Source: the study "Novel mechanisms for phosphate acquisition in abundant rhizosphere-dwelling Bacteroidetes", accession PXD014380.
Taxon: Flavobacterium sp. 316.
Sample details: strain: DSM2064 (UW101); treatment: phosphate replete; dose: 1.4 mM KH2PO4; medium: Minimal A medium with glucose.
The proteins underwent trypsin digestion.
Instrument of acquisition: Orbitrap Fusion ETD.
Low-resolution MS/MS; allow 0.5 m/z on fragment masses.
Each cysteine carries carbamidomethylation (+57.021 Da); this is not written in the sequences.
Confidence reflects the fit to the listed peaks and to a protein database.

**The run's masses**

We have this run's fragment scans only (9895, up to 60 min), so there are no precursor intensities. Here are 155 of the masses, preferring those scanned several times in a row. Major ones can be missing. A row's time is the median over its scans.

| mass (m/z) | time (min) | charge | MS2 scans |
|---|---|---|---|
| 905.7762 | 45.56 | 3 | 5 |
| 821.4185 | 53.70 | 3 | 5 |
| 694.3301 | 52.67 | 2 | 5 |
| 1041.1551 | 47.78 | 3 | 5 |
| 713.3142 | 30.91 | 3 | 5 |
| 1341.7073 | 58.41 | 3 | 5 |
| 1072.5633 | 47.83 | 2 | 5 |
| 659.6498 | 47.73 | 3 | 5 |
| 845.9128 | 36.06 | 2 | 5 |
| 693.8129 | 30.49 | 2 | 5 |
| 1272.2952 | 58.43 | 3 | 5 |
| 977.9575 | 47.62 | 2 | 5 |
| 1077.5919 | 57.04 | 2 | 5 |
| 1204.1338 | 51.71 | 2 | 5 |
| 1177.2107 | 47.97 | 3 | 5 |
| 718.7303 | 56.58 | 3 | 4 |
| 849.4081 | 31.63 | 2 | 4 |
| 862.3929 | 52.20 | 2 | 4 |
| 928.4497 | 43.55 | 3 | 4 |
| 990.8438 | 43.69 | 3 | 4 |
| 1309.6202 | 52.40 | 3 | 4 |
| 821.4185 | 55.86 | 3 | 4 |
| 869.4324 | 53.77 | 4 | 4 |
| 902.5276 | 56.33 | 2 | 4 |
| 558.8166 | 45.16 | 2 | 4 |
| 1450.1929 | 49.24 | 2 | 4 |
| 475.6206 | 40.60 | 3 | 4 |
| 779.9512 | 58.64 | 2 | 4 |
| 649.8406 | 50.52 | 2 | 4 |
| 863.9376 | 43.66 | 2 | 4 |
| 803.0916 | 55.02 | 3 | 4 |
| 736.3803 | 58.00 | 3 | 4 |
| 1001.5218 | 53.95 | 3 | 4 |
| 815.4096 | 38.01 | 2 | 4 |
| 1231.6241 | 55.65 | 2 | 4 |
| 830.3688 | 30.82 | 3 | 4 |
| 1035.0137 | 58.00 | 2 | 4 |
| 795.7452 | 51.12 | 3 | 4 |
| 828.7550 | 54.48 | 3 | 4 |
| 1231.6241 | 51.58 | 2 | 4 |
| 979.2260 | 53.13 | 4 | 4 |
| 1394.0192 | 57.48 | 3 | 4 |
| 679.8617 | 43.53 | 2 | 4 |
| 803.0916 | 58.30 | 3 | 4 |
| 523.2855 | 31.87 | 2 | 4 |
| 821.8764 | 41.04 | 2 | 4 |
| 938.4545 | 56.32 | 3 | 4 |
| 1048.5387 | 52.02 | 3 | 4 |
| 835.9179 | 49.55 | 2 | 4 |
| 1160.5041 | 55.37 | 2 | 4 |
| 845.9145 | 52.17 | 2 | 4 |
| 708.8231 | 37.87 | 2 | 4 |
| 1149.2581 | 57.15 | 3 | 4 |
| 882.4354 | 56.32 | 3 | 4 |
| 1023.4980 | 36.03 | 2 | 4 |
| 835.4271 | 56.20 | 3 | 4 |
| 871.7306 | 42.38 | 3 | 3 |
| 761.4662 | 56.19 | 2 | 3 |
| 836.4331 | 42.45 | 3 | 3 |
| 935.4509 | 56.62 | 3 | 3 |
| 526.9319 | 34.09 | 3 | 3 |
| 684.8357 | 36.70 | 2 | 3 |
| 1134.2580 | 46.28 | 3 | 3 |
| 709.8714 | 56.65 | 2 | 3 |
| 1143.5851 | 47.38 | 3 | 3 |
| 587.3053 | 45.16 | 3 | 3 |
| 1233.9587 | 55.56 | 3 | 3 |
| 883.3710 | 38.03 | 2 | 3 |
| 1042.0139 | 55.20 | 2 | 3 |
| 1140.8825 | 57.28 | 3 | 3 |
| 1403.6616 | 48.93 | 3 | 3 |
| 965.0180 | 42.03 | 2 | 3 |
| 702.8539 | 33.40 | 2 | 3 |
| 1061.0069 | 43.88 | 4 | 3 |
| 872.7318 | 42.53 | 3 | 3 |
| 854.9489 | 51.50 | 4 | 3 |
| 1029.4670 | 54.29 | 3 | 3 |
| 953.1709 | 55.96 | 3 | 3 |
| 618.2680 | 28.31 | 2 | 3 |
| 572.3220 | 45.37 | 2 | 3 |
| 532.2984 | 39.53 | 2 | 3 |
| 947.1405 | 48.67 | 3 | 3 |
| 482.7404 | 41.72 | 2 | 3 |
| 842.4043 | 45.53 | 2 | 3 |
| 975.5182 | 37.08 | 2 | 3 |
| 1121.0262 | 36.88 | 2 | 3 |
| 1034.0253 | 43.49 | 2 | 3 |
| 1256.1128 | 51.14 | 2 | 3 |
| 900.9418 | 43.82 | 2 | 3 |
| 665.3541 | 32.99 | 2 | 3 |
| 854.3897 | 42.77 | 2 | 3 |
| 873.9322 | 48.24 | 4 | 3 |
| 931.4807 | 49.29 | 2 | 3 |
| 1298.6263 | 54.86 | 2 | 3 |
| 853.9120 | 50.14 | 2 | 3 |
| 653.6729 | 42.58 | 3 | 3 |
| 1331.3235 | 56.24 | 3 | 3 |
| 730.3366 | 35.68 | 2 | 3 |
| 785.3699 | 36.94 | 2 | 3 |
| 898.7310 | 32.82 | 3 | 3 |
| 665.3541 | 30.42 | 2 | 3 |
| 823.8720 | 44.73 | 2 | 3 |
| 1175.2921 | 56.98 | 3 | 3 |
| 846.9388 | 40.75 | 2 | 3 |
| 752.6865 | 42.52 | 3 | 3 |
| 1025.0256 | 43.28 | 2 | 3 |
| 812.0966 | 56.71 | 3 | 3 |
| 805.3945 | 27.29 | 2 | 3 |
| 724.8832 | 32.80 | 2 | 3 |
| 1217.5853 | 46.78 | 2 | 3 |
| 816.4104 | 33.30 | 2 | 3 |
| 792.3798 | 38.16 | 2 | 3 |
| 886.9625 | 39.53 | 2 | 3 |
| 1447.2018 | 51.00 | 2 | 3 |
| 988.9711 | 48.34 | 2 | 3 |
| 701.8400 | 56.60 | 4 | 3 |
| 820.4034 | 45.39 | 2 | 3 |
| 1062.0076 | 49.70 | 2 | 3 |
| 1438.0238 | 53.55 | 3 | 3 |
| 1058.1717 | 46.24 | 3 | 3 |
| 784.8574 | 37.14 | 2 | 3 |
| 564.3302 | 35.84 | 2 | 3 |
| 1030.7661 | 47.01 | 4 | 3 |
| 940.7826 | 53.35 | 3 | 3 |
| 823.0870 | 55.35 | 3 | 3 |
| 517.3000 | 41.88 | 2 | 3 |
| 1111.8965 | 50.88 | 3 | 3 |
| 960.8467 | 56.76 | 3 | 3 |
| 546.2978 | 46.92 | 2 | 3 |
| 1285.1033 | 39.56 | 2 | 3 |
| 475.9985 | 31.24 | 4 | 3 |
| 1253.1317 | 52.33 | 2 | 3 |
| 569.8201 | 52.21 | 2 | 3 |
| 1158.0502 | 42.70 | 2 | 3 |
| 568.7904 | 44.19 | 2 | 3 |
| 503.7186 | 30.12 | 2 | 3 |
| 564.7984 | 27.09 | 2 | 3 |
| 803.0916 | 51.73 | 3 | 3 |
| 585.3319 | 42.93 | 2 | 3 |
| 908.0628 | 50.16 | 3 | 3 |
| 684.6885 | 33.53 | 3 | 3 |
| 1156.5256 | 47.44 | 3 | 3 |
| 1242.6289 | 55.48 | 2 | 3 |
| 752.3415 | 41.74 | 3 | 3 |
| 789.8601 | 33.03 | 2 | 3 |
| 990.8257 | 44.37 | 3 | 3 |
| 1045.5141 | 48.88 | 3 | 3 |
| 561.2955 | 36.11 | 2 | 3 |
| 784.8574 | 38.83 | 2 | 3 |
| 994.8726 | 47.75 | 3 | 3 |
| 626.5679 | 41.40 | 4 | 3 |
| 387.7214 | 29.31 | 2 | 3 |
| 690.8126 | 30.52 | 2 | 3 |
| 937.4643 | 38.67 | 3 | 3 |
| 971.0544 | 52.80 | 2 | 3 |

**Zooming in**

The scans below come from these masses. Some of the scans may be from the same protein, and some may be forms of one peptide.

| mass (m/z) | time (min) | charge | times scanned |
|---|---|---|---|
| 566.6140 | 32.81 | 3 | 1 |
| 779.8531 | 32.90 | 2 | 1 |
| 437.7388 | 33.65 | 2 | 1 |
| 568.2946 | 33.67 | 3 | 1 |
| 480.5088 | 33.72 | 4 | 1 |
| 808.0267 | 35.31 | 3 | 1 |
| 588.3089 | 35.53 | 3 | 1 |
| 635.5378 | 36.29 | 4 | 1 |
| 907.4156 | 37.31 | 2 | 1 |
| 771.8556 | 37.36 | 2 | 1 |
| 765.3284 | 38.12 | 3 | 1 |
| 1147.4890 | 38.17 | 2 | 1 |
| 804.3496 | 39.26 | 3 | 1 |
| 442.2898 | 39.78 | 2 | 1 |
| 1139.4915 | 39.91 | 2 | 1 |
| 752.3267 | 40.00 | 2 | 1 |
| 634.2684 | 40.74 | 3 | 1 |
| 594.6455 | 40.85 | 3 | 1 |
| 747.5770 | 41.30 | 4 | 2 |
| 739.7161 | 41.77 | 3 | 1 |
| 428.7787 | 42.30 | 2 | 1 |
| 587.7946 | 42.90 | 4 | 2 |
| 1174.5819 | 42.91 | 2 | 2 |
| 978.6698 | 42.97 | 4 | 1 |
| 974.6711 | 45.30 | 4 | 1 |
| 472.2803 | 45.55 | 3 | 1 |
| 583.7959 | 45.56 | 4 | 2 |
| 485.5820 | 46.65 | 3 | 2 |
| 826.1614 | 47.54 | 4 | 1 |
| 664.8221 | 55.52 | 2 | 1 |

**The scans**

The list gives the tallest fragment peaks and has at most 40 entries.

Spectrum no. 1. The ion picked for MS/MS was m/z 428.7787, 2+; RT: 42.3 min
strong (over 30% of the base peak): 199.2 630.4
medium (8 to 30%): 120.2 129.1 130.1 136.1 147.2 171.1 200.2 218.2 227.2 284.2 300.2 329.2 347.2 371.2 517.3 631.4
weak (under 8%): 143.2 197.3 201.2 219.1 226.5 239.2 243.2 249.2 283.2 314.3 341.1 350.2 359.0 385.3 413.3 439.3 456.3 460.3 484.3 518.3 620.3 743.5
Identified fragments:
a2: 199.2
y6: 630.4
y2: 218.2
y1-H2O: 129.1
y5: 517.3
y3-H2O: 329.2
y1: 147.2
y6 M+1: 631.4
b2: 227.2
y3: 347.2
y5 M+1: 518.3
y7: 743.5
y4: 460.3
Proposed sequence: LILGLEAK - very high
From: Aldehyde dehydrogenase (NU08_0214, A0A444W4F7, Flavobacterium anhuiense)

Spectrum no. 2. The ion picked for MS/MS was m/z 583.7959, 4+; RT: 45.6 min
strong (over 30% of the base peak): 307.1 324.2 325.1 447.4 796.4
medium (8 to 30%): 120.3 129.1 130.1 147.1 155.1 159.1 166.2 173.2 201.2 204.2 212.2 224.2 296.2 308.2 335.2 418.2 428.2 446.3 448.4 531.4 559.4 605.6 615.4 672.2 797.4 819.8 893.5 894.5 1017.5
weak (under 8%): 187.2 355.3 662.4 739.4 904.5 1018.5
Identified fragments:
b2: 324.2
y9(2+): 447.4
y8: 796.4
y9: 893.5
y2: 204.2
y3: 335.2
y9 M+1: 894.5
y1-H2O: 129.1
a2: 296.2
imm. W: 159.1
b10-H2O(2+): 605.6
y1: 147.1
imm. F: 120.3
y7: 739.4
y2-NH3: 187.2
Proposed sequence: WHPEKPYGMTLVPGGSFIMGK - high
From: GldK (pkn1_2, A0A1G5KD68, Flavobacterium anhuiense)

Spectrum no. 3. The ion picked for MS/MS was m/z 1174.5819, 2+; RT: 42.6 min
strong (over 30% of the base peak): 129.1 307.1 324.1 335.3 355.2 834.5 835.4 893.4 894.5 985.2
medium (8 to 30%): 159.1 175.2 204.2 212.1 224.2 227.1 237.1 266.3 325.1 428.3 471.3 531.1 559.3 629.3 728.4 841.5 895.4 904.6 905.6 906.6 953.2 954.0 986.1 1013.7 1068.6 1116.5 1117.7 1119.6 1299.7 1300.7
Against scan 2, the neutral mass is about 15.99 Da heavier. Shared peaks include that scan's b2, y2, y3 and y9.
Identified fragments:
y9: 893.4
b2: 324.1
y9 M+1: 894.5
y1-H2O: 129.1
y3: 335.3
y2: 204.2
b12(2+): 728.4
Proposed sequence: WHPEKPYGM[+15.9949]TLVPGGSFIMGK - high
From: GldK (pkn1_2, A0A1G5KD68, Flavobacterium anhuiense)

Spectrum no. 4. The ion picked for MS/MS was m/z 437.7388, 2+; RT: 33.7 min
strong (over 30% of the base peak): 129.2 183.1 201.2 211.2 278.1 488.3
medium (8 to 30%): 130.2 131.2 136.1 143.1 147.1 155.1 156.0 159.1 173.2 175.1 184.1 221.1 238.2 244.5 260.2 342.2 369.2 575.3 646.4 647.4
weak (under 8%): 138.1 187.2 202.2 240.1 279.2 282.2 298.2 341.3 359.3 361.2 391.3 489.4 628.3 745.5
Identified fragments:
a2: 201.2
y1-H2O: 129.2
y2: 278.1
y4: 488.3
b2-H2O: 211.2
y1: 147.1
y6: 646.4
y5: 575.3
y6 M+1: 647.4
y2-H2O: 260.2
b4-H2O: 369.2
y4 M+1: 489.4
b3-H2O: 282.2
y3: 391.3
a4: 359.3
y6-H2O: 628.3
y7: 745.5
Proposed sequence: EVASPIMK - very high
From: Aldehyde dehydrogenase (NU08_0214, A0A444W4F7, Flavobacterium anhuiense)

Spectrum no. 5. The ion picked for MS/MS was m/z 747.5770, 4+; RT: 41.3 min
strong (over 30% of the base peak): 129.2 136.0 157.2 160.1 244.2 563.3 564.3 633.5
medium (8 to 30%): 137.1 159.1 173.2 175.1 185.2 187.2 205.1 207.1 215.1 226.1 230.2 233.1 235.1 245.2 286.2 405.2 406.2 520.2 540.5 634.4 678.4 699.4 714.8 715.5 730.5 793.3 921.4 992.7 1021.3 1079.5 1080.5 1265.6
Identified fragments:
y5: 563.3
imm. Y: 136.0
y5 M+1: 564.3
y1-H2O: 157.2
y12(2+): 633.5
a2: 205.1
y2-NH3 or b2-H2O: 215.1
b2: 233.1
y10: 1079.5
y17(2+): 992.7
y10(2+): 540.5
y1: 175.1
y10 M+1: 1080.5
y6: 678.4
y7: 793.3
y12: 1265.6
y13(2+): 714.8
y3-NH3 or b3-H2O: 286.2
y8: 921.4
Proposed sequence: MTAYDKYMYDNYYSVGTKDDPYAGR - high
From: GldK (pkn1_2, A0A1G5KD68, Flavobacterium anhuiense)

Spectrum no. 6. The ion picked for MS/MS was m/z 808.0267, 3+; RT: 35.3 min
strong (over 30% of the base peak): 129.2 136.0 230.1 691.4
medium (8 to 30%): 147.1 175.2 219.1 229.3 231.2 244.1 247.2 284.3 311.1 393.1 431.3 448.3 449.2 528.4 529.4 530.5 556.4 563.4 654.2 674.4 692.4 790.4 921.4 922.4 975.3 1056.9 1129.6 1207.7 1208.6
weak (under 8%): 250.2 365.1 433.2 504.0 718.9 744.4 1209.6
Identified fragments:
imm. Y: 136.0
y6: 691.4
y1-H2O: 129.2
b2: 311.1
y18(2+): 1056.9
y8: 921.4
y6 M+1: 692.4
y11: 1207.7
y6-NH3: 674.4
y17(2+): 975.3
y1: 147.1
y8 M+1: 922.4
y4: 431.3
y12(2+): 654.2
b19-H2O(2+): 1129.6
y11 M+1: 1208.6
Proposed sequence: YM[+15.9949]YDNYYSVGTKDDPYAGRK - high
From: GldK (pkn1_2, A0A1G5KD68, Flavobacterium anhuiense)

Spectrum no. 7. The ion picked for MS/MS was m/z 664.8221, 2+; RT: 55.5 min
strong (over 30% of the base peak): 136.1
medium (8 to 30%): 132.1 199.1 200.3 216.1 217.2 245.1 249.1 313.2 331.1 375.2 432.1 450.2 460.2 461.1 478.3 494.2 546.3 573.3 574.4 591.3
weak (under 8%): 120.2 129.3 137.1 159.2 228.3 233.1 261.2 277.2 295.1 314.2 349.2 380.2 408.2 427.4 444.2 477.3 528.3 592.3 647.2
Identified fragments:
imm. Y: 136.1
b3: 331.1
b3-H2O: 313.2
b4-H2O: 460.2
y1: 132.1
y2: 245.1
b5: 591.3
b5-H2O: 573.3
a4: 450.2
b2-H2O: 199.1
b5 M+1: 592.3
y3: 408.2
Proposed sequence: ESNFINTDYIL - very high
From: Aldehyde dehydrogenase (NU08_0214, A0A444W4F7, Flavobacterium anhuiense)

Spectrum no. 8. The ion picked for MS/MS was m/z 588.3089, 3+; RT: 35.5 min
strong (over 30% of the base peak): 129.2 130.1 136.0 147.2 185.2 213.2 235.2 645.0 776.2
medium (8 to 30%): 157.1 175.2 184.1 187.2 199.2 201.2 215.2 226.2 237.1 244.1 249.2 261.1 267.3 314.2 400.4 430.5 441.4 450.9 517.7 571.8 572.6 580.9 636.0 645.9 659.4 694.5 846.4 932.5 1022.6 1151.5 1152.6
Identified fragments:
a2: 185.2
imm. Y: 136.0
y10(2+): 645.0
y1-H2O: 129.2
y12(2+): 776.2
b2: 213.2
y1: 147.2
y9: 1151.5
y11(2+): 694.5
y12(3+): 517.7
y10(3+): 430.5
y2-NH3: 244.1
y8: 1022.6
y2: 261.1
y9 M+1: 1152.6
y10-H2O(2+): 636.0
Proposed sequence: VLYVHESIREEFNK - very high
From: Aldehyde dehydrogenase (NU08_0214, A0A444W4F7, Flavobacterium anhuiense)

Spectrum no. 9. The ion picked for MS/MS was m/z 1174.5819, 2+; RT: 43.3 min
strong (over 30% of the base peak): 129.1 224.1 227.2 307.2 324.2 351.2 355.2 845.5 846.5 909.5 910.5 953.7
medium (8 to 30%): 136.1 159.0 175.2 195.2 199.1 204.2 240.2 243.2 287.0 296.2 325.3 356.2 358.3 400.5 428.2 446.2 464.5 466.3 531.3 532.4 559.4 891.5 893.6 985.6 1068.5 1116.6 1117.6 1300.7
Relative to scan 2, the neutral mass is about 15.99 Da heavier. Recurring here: that scan's b2 and y2. Moved by the same mass: that scan's y3 to 351.2, y9 to 909.5.
Identified fragments:
b2: 324.2
y1-H2O: 129.1
a7: 910.5
y9: 909.5
y3: 351.2
y4: 464.5
y2: 204.2
y4-H2O: 446.2
imm. Y: 136.1
y9-H2O: 891.5
b4-H2O: 532.4
a2: 296.2
Proposed sequence: WHPEKPYGMTLVPGGSFIM[+15.9949]GK - high
From: GldK (pkn1_2, A0A1G5KD68, Flavobacterium anhuiense)

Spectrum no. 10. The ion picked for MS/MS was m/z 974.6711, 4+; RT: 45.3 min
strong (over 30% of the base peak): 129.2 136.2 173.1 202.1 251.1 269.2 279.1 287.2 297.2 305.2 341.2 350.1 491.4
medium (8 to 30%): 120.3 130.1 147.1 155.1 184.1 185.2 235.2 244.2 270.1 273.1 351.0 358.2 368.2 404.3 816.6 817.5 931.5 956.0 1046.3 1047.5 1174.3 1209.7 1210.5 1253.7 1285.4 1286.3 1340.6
Identified fragments:
imm. Y: 136.2
y1-H2O: 129.2
b3: 202.1
y3-H2O or a4: 287.2
y3: 305.2
y5: 491.4
b4-H2O: 297.2
y10: 1209.7
b3-H2O: 184.1
y8: 931.5
a5: 358.2
y7: 817.5
y13(2+): 816.6
imm. F: 120.3
b5-H2O or b8(2+): 368.2
y4: 404.3
y1: 147.1
y10 M+1: 1210.5
y11: 1340.6
Proposed sequence: GGSIADYAFNDSDPEKM[+15.9949]TAYDKYMYDNYYSVGTK - high; GGSIADYAFNDSDPEKMTAYDKYM[+15.9949]YDNYYSVGTK - very low
From: GldK (pkn1_2, A0A1G5KD68, Flavobacterium anhuiense)

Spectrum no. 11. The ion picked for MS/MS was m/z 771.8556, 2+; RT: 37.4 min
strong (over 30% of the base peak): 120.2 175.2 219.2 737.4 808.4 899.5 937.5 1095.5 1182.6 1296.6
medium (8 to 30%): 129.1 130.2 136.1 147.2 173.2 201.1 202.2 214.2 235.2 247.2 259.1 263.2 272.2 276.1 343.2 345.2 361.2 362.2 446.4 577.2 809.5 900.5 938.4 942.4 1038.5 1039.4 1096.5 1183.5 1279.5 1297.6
Identified fragments:
a2: 219.2
y7: 808.4
y10: 1095.5
y12: 1296.6
y11: 1182.6
y8: 937.5
y6: 737.4
y1: 175.2
b2: 247.2
y12 M+1: 1297.6
y10 M+1: 1096.5
y9: 1038.5
y7 M+1: 809.5
y4: 446.4
y11 M+1: 1183.5
y9 M+1: 1039.4
y5: 577.2
y8 M+1: 938.4
b3: 361.2
y12-NH3: 1279.5
b3-H2O: 343.2
Proposed sequence: FVNSGTEACMSAIR - very high
From: Glutamate-1-semialdehyde 2,1-aminomutase (hemL, A0A444W1M3, Flavobacterium anhuiense)

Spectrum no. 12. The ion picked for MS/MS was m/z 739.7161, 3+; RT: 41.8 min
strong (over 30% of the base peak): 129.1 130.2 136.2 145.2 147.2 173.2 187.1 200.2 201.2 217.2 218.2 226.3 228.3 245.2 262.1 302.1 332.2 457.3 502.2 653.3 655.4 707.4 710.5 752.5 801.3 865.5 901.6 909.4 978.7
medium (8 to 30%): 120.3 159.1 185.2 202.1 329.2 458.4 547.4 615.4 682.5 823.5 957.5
Identified fragments: none made
Proposed sequence: no peptide assigned

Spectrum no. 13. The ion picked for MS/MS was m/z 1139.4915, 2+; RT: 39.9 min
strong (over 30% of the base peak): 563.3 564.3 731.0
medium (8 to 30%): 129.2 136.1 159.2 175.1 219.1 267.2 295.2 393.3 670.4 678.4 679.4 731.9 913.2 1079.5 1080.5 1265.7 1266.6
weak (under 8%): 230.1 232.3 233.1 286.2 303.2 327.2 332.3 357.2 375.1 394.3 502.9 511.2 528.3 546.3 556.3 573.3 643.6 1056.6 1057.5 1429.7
Relative to scan 5, this peptide measures about 709.31 Da lighter. The peaks in common include scan 5's y1, y5, y6, y10 and y12.
Identified fragments:
y5: 563.3
y5 M+1: 564.3
a2: 267.2
y10: 1079.5
y6: 678.4
y1: 175.1
y10 M+1: 1080.5
b2: 295.2
y12: 1265.7
b5-NH3: 670.4
y6 M+1: 679.4
y12 M+1: 1266.6
y3: 303.2
y3-NH3: 286.2
y5-NH3: 546.3
b4: 573.3
y9-H2O(2+): 502.9
y2: 232.3
Proposed sequence: YMYDNYYSVGTKDDPYAGR - very high
From: GldK (pkn1_2, A0A1G5KD68, Flavobacterium anhuiense)

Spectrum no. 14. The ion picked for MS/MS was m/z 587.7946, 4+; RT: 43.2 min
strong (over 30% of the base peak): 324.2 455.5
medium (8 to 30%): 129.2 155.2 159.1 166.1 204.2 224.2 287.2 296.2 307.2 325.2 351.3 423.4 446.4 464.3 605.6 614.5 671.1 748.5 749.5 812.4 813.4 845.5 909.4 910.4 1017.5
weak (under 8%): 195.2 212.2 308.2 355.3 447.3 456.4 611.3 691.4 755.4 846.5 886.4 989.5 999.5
Same neutral mass as scan 9, at another charge and at about the same time. Shared peaks include scan 9's b2, y2, y3, y4 and y9.
Identified fragments:
b2: 324.2
y9(2+): 455.5
b2-NH3: 307.2
y8: 812.4
y9: 909.4
y3: 351.3
imm. W: 159.1
a2: 296.2
y4-H2O or y9-H2O(2+): 446.4
y8 M+1: 813.4
b10(2+): 614.5
y9 M+1: 910.4
b11(2+): 671.1
y4: 464.3
b10-H2O(2+): 605.6
y2: 204.2
y1-H2O: 129.2
y7: 755.4
y5: 611.3
b18(2+): 999.5
Proposed sequence: WHPEKPYGMTLVPGGSFIM[+15.9949]GK - very high
From: GldK (pkn1_2, A0A1G5KD68, Flavobacterium anhuiense)

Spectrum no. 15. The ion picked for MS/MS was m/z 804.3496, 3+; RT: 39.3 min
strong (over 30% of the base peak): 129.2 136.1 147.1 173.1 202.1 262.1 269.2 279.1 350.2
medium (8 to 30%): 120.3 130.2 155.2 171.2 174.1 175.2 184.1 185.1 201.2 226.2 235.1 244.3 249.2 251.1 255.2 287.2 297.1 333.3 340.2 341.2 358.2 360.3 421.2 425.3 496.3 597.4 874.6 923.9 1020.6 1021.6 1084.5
Identified fragments:
imm. Y: 136.1
y2: 262.1
b3: 202.1
y1-H2O: 129.2
y1: 147.1
b3-H2O: 184.1
a4: 287.2
b4-H2O: 297.1
y3: 425.3
y5: 597.4
imm. F: 120.3
y4: 496.3
y15(2+): 874.6
a5: 358.2
Proposed sequence: GGSIADYAFNDSDPEKM[+15.9949]TAYDK - high
From: GldK (pkn1_2, A0A1G5KD68, Flavobacterium anhuiense)

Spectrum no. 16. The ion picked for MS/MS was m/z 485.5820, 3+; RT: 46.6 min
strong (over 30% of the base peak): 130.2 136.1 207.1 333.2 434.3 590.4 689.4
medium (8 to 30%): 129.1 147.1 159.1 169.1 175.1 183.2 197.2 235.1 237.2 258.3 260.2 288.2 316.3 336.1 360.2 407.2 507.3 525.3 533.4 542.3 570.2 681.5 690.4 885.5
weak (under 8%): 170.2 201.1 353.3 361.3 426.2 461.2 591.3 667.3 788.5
Identified fragments:
imm. Y: 136.1
y5: 590.4
y6: 689.4
a2: 207.1
y2: 333.2
y3: 434.3
b5: 570.2
imm. W: 159.1
y1-H2O: 129.1
b4: 407.2
y1: 147.1
b2: 235.1
a5: 542.3
y6 M+1: 690.4
y8: 885.5
y4: 533.4
y9(2+): 525.3
y5 M+1: 591.3
b6: 667.3
y7: 788.5
Proposed sequence: AYGDYPVVGVTWK - very high
From: GldK (pkn1_2, A0A1G5KD68, Flavobacterium anhuiense)

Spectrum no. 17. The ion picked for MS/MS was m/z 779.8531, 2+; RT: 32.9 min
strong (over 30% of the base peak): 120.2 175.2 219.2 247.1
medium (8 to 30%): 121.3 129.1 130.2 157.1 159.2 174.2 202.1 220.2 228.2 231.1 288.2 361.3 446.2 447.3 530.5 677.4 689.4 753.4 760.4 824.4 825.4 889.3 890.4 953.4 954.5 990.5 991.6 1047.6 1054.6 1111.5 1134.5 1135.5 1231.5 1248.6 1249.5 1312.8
Relative to scan 11, the neutral mass is about 16.00 Da heavier. Shared peaks include that scan's b2, b3, y1 and y4. Moved by the same mass: that scan's y6 to 753.4, y7 to 824.4, y8 to 953.4, y9 to 1054.6, y10 to 1111.5.
Identified fragments:
a2: 219.2
b2: 247.1
y1: 175.2
y7: 824.4
y2: 288.2
b3: 361.3
y8: 953.4
y10: 1111.5
y4: 446.2
y6: 753.4
y9: 1054.6
y1-H2O: 157.1
y7 M+1: 825.4
y8 M+1: 954.5
Proposed sequence: FVNSGTEACM[+15.9949]SAIR - very high
From: Glutamate-1-semialdehyde 2,1-aminomutase (hemL, A0A444W1M3, Flavobacterium anhuiense)

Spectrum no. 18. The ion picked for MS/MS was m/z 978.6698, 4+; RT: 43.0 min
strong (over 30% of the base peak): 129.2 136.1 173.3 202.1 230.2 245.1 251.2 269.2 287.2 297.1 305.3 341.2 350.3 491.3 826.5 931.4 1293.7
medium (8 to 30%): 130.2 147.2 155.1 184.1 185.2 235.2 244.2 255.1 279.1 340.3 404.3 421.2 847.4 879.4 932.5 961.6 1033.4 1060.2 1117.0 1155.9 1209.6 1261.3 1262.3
Against scan 10, the neutral mass is about 15.99 Da heavier. Shared peaks include scan 10's b3, y1, y3, y4, y5, y8 and y10.
Identified fragments:
imm. Y: 136.1
b3: 202.1
y3: 305.3
b6(2+): 251.2
y3-H2O or a4: 287.2
y5: 491.3
y2-H2O: 230.2
y8: 931.4
b4-H2O: 297.1
y1: 147.2
b3-H2O: 184.1
y10: 1209.6
y4: 404.3
y8 M+1: 932.5
Proposed sequence: GGSIADYAFNDSDPEKM[+15.9949]TAYDKYM[+15.9949]YDNYYSVGTK - low
From: GldK (pkn1_2, A0A1G5KD68, Flavobacterium anhuiense), if the peptide is right

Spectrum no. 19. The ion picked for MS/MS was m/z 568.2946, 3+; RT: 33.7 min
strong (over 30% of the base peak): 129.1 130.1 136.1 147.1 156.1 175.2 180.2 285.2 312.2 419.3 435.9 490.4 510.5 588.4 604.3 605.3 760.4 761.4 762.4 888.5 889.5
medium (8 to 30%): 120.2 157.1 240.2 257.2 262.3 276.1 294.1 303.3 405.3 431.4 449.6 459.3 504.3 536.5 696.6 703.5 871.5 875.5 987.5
Identified fragments:
y7: 760.4
y5: 604.3
y1 or b2: 175.2
b3: 312.2
y8: 888.5
y13(3+) or b14(3+): 510.5
y7 M+1: 761.4
y4: 490.4
y8 M+1: 889.5
b5: 588.4
a2: 147.1
y3: 419.3
y6: 703.5
b4: 459.3
y9: 987.5
b3-H2O: 294.1
y12(2+): 696.6
imm. F: 120.2
a4: 431.4
y8-NH3: 871.5
b11(3+): 405.3
Proposed sequence: SSHFEKVQGVNAMIR - very high
From: Aldehyde dehydrogenase (NU08_0214, A0A444W4F7, Flavobacterium anhuiense)

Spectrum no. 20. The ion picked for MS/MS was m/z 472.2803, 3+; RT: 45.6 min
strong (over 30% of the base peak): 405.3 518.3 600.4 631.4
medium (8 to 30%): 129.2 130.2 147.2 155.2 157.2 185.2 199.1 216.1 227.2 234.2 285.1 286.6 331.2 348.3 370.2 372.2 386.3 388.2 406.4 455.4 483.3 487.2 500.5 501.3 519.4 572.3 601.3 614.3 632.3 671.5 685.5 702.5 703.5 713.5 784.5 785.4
Identified fragments:
y4: 405.3
y5: 518.3
b6: 600.4
y6: 631.4
y7: 702.5
b5: 501.3
y1-H2O: 129.2
y2: 234.2
y5 M+1: 519.4
b7: 713.5
b8: 784.5
y3 or b7-H2O(2+): 348.3
b6 M+1: 601.3
y4-NH3: 388.2
y1: 147.2
b4: 386.3
y4 M+1: 406.4
a6 or y11(2+): 572.3
b8 M+1: 785.4
y7 M+1: 703.5
y3-NH3: 331.2
y6 M+1: 632.3
b5-H2O: 483.3
Proposed sequence: SGKIDVLALIGNSK - very high
From: Aldehyde dehydrogenase (NU08_0214, A0A444W4F7, Flavobacterium anhuiense)

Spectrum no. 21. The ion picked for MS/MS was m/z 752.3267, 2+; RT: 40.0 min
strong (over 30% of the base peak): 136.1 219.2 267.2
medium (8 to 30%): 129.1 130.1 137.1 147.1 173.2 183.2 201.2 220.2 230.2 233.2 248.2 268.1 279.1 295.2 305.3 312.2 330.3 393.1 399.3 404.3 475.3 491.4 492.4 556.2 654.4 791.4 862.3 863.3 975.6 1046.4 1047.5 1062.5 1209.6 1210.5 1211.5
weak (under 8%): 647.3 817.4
Against scan 13, this peptide measures about 774.33 Da lighter. Shared peaks include that scan's b2. Moved by the same mass: that scan's y10 to 305.3 (y3 here), y12 to 491.4 (y5 here).
Identified fragments:
a2: 267.2
y1-H2O: 129.1
y3: 305.3
y5: 491.4
y1: 147.1
b2: 295.2
y4: 404.3
y6: 654.4
y10: 1209.6
y9: 1046.4
y2-H2O: 230.2
y5 M+1: 492.4
y2: 248.2
y7: 817.4
Proposed sequence: YMYDNYYSVGTK - very high
From: GldK (pkn1_2, A0A1G5KD68, Flavobacterium anhuiense)

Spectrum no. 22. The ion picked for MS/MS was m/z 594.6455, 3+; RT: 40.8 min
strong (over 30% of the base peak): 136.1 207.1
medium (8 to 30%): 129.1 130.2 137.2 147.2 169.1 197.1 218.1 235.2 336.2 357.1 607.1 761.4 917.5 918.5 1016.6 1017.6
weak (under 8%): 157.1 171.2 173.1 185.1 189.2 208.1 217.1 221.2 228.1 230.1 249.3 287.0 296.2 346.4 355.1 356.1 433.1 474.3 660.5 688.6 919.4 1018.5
Compared with scan 16, this peptide measures about 327.19 Da heavier. The peaks in common include scan 16's b2 and y1. Moved by the same mass, divided by the ion's charge: that scan's y2 to 660.5 (y5 here), y3 to 761.4 (y6 here), y5 to 917.5 (y8 here), y6 to 1016.6 (y9 here), y9(2+) to 688.6 (y12(2+) here).
Identified fragments:
imm. Y: 136.1
a2: 207.1
y1-H2O: 129.1
y8: 917.5
y11(2+): 607.1
y9: 1016.6
y2: 218.1
y8 M+1: 918.5
y1: 147.2
y9 M+1: 1017.6
b2: 235.2
y6: 761.4
b2-H2O: 217.1
y5: 660.5
y12(2+): 688.6
y4: 474.3
b8(2+): 433.1
Proposed sequence: AYGDYPVVGVTWKQAK - very high
From: GldK (pkn1_2, A0A1G5KD68, Flavobacterium anhuiense)

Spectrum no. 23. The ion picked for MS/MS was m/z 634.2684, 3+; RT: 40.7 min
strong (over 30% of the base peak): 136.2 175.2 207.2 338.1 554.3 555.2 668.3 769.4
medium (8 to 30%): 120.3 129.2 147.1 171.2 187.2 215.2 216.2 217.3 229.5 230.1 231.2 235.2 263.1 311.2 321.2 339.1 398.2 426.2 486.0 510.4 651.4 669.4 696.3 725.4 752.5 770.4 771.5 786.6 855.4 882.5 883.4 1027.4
Identified fragments:
y6: 769.4
a2: 207.2
y4: 554.3
y2: 338.1
y5: 668.3
imm. Y: 136.2
y1: 175.2
y7: 882.5
y6 M+1: 770.4
y5 M+1: 669.4
y12(2+): 752.5
b8(2+): 510.4
b2-H2O: 217.3
imm. F: 120.3
b2: 235.2
b3: 398.2
y2-NH3: 321.2
y7 M+1: 883.4
Proposed sequence: SFYM[+15.9949]DETEITNSEYR - very high
From: GldK (pkn1_2, A0A1G5KD68, Flavobacterium anhuiense)

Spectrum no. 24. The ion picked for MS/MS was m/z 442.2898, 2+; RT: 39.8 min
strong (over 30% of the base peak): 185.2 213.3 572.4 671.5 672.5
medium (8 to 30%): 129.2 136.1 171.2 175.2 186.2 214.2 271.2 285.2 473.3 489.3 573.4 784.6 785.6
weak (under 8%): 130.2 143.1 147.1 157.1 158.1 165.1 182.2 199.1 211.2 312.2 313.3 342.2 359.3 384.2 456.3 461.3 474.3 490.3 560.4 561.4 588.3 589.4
Identified fragments:
a2: 185.2
y6: 671.5
y5: 572.4
b2: 213.3
y6 M+1: 672.5
y4: 473.3
y1: 175.2
y5 M+1: 573.4
y7: 784.6
y2-NH3: 271.2
y3: 359.3
y4 M+1: 474.3
y1-NH3: 158.1
y4-NH3: 456.3
y3-NH3: 342.2
b3: 312.2
y1-H2O: 157.1
Proposed sequence: VLVVNALR - very high
From: Ribonuclease Z (rnz_1, A0AAC9CWL7, Flavobacterium anhuiense)

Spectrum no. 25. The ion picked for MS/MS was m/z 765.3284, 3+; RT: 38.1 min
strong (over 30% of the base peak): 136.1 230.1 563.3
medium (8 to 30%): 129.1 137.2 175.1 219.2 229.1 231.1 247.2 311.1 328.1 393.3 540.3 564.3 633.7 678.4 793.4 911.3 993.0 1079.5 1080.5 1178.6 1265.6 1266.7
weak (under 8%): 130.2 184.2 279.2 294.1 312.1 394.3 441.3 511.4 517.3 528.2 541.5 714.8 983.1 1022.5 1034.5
Compared with scan 13, the neutral mass is about 15.99 Da heavier. Shared peaks include scan 13's y1, y5, y6, y10 and y12. Moved by the same mass: that scan's b2 to 311.1.
Identified fragments:
imm. Y: 136.1
y5: 563.3
y5 M+1: 564.3
y10: 1079.5
b2: 311.1
y6: 678.4
y7: 793.4
y10 M+1: 1080.5
y12(2+): 633.7
y12 M+1: 1266.7
y12: 1265.6
y11: 1178.6
y10(2+): 540.3
y1: 175.1
y16(2+): 911.3
b2-NH3: 294.1
y9: 1022.5
y13(2+): 714.8
Proposed sequence: YM[+15.9949]YDNYYSVGTKDDPYAGR - very high
From: GldK (pkn1_2, A0A1G5KD68, Flavobacterium anhuiense)

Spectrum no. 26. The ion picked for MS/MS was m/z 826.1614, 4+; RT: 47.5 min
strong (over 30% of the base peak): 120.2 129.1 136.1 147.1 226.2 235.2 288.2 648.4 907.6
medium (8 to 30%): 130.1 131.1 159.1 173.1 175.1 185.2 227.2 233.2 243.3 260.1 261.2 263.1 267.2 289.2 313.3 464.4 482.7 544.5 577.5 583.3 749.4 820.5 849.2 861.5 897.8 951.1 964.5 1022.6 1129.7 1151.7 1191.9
Identified fragments:
y1-H2O: 129.1
imm. F: 120.2
imm. Y: 136.1
b3-H2O: 288.2
y9: 907.6
y1: 147.1
y6: 648.4
y4: 464.4
b2: 159.1
y17(2+): 964.5
y21(2+): 1191.9
y2: 260.1
y7: 749.4
y2-NH3: 243.3
y5: 577.5
y8: 820.5
y10: 1022.6
Proposed sequence: GTFFIEPKPMEPSKHQYDFDSATAIGFLK - high
From: Xylose isomerase (xylA, A0A444VT62, Flavobacterium anhuiense)

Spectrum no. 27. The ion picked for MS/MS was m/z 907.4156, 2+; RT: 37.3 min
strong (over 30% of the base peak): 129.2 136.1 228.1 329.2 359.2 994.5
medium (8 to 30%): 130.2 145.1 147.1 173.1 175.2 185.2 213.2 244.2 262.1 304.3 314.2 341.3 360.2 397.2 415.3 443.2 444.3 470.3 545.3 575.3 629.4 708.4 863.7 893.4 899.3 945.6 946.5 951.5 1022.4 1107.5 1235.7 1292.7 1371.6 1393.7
Identified fragments:
imm. Y: 136.1
y1-H2O: 129.2
b11-NH3: 1107.5
y1: 147.1
a5: 415.3
precursor-NH3(2+): 899.3
y5: 575.3
y4-H2O: 470.3
y9: 1022.4
b5: 443.2
b7: 629.4
y8: 951.5
y12: 1371.6
Proposed sequence: KGGSIADYAFNDSDPEK - high
From: GldK (pkn1_2, A0A1G5KD68, Flavobacterium anhuiense)

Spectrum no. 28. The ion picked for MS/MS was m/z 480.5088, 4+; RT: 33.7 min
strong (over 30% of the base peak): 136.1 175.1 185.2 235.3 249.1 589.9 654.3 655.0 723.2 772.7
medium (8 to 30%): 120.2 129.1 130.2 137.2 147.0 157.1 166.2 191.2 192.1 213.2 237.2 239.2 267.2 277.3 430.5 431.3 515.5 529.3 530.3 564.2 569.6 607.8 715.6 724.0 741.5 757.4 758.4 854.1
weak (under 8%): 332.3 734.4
Relative to scan 8, this peptide measures about 156.10 Da heavier. Shared peaks include scan 8's b2. Moved by the same mass, divided by the ion's charge: scan 8's y10(2+) to 723.2 (y11(2+) here), y11(2+) to 772.7 (y12(2+) here), y12(2+) to 854.1 (y13(2+) here), y12(3+) to 569.6 (y13(3+) here).
Identified fragments:
y11(2+): 723.2
imm. Y: 136.1
y12(2+): 772.7
a2: 185.2
y1: 175.1
y10(2+): 654.3
y9(2+): 589.9
y4: 564.2
b2: 213.2
y1-H2O: 157.1
y12(3+): 515.5
b6: 741.5
y13(2+): 854.1
y13(3+): 569.6
imm. F: 120.2
Proposed sequence: VLYVHESIREEFNKR - very high
From: Aldehyde dehydrogenase (NU08_0214, A0A444W4F7, Flavobacterium anhuiense)

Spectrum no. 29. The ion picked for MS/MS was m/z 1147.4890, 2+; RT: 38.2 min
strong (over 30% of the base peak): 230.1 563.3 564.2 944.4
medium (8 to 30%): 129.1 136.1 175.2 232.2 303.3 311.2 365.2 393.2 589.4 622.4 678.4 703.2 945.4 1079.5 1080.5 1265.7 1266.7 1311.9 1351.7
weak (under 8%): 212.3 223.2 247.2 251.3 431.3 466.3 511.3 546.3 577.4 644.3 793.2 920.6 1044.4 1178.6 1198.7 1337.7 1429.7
The same neutral mass as scan 25, in a different charge state and at about the same time. Recurring here: scan 25's b2, y1, y5, y6, y10, y11 and y12.
Identified fragments:
y5: 563.3
y5 M+1: 564.2
y1: 175.2
y10: 1079.5
b2: 311.2
y12: 1265.7
y2: 232.2
y12 M+1: 1266.7
y3: 303.3
y6: 678.4
b5: 703.2
b4: 589.4
b9-NH3: 1198.7
y5-NH3: 546.3
y11: 1178.6
y4: 466.3
Proposed sequence: YM[+15.9949]YDNYYSVGTKDDPYAGR - very high
From: GldK (pkn1_2, A0A1G5KD68, Flavobacterium anhuiense)

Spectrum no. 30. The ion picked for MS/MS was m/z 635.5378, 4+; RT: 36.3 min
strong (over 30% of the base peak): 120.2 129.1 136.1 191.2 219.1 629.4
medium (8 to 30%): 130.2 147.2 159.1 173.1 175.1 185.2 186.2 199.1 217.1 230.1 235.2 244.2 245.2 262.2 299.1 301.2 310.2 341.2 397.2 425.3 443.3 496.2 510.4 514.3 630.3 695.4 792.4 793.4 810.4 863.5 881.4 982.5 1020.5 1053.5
Against scan 15, this peptide measures about 128.10 Da heavier. Recurring here: scan 15's y1, y2 and y4.
Identified fragments:
imm. Y: 136.1
imm. F: 120.2
b7: 629.4
y1-H2O: 129.1
y1: 147.2
y2: 262.2
b7 M+1: 630.3
b5: 443.3
y3 or b5-H2O: 425.3
b8: 792.4
y2-H2O: 244.2
y5(2+): 299.1
b9: 863.5
b6: 514.3
y4: 496.2
Proposed sequence: KGGSIADYAFNDSDPEKM[+15.9949]TAYDK - very high
From: GldK (pkn1_2, A0A1G5KD68, Flavobacterium anhuiense)

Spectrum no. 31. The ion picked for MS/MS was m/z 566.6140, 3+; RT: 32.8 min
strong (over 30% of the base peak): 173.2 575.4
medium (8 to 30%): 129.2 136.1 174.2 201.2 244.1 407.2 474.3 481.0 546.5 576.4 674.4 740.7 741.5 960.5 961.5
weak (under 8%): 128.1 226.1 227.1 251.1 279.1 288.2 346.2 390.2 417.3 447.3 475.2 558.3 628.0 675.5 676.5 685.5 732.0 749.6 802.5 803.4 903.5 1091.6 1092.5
Identified fragments:
a2: 173.2
y5: 575.4
imm. Y: 136.1
b2: 201.2
y6: 674.4
y4: 474.3
y9: 960.5
y5 M+1: 576.4
y1-H2O: 129.2
y13-H2O(2+) or y13-NH3(2+): 740.7
y10(2+): 546.5
y9 M+1: 961.5
y9(2+): 481.0
y10: 1091.6
y4 M+1: 475.2
y6 M+1: 675.5
y7: 802.5
y11(2+): 628.0
y13(2+): 749.6
y12(2+): 685.5
y5(2+): 288.2
y3: 417.3
y10 M+1: 1092.5
y8: 903.5
y5-NH3: 558.3
Proposed sequence: TVQDYMGTQVTGNRK - very high
From: GldK (pkn1_2, A0A1G5KD68, Flavobacterium anhuiense)

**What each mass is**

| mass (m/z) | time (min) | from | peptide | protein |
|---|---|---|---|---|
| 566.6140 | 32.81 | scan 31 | TVQDYMGTQVTGNRK | GldK (A0A1G5KD68) |
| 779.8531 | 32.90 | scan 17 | FVNSGTEACM[+15.9949]SAIR | hemL |
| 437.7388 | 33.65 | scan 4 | EVASPIMK | Aldehyde dehydrogenase (A0A444W4F7) |
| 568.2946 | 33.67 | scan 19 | SSHFEKVQGVNAMIR | Aldehyde dehydrogenase (A0A444W4F7) |
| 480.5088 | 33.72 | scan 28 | VLYVHESIREEFNKR | Aldehyde dehydrogenase (A0A444W4F7) |
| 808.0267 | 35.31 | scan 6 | YM[+15.9949]YDNYYSVGTKDDPYAGRK | GldK (A0A1G5KD68) |
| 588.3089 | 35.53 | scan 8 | VLYVHESIREEFNK | Aldehyde dehydrogenase (A0A444W4F7) |
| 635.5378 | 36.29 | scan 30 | KGGSIADYAFNDSDPEKM[+15.9949]TAYDK | GldK (A0A1G5KD68) |
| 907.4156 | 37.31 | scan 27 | KGGSIADYAFNDSDPEK | GldK (A0A1G5KD68) |
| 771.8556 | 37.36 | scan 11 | FVNSGTEACMSAIR | hemL |
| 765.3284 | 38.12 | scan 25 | YM[+15.9949]YDNYYSVGTKDDPYAGR | GldK (A0A1G5KD68) |
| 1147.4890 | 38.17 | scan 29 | YM[+15.9949]YDNYYSVGTKDDPYAGR | GldK (A0A1G5KD68) |
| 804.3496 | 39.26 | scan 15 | GGSIADYAFNDSDPEKM[+15.9949]TAYDK | GldK (A0A1G5KD68) |
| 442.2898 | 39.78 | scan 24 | VLVVNALR | Ribonuclease Z (A0AAC9CWL7) |
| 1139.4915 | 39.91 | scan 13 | YMYDNYYSVGTKDDPYAGR | GldK (A0A1G5KD68) |
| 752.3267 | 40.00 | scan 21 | YMYDNYYSVGTK | GldK (A0A1G5KD68) |
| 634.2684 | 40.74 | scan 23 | SFYM[+15.9949]DETEITNSEYR | GldK (A0A1G5KD68) |
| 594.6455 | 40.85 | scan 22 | AYGDYPVVGVTWKQAK | GldK (A0A1G5KD68) |
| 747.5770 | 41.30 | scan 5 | MTAYDKYMYDNYYSVGTKDDPYAGR | GldK (A0A1G5KD68) |
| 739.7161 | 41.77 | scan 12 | not assigned | - |
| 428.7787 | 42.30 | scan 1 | LILGLEAK | Aldehyde dehydrogenase (A0A444W4F7) |
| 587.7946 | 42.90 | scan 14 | WHPEKPYGMTLVPGGSFIM[+15.9949]GK | GldK (A0A1G5KD68) |
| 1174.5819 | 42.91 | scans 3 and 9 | WHPEKPYGMTLVPGGSFIM[+15.9949]GK | GldK (A0A1G5KD68) |
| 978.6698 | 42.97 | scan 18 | GGSIADYAFNDSDPEKM[+15.9949]TAYDKYM[+15.9949]YDNYYSVGTK (uncertain) | GldK (A0A1G5KD68), if the peptide is right |
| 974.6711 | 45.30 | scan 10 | GGSIADYAFNDSDPEKM[+15.9949]TAYDKYMYDNYYSVGTK (site uncertain) | GldK (A0A1G5KD68) |
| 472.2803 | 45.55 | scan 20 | SGKIDVLALIGNSK | Aldehyde dehydrogenase (A0A444W4F7) |
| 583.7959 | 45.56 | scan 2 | WHPEKPYGMTLVPGGSFIMGK | GldK (A0A1G5KD68) |
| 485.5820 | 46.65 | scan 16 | AYGDYPVVGVTWK | GldK (A0A1G5KD68) |
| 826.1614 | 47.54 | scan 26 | GTFFIEPKPMEPSKHQYDFDSATAIGFLK | xylA |
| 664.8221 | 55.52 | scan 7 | ESNFINTDYIL | Aldehyde dehydrogenase (A0A444W4F7) |

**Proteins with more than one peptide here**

- Scans 1, 4, 7, 8, 19, 20 and 28: 7 peptides of Aldehyde dehydrogenase (NU08_0214, A0A444W4F7, Flavobacterium anhuiense). These scans cover residues 145-159, 230-251, 268-275, 310-324 and 516-526 of its 526 residues.
- Scans 2, 3, 5, 6, 9, 10, 13, 14, 15, 16, 21, 22, 23, 25, 27, 29, 30 and 31: 13 peptides of GldK (pkn1_2, A0A1G5KD68, Flavobacterium anhuiense). These scans cover residues 34-54, 74-88, 121-163, 267-282 and 449-463 of its 464 residues. Scan 18 may belong here too.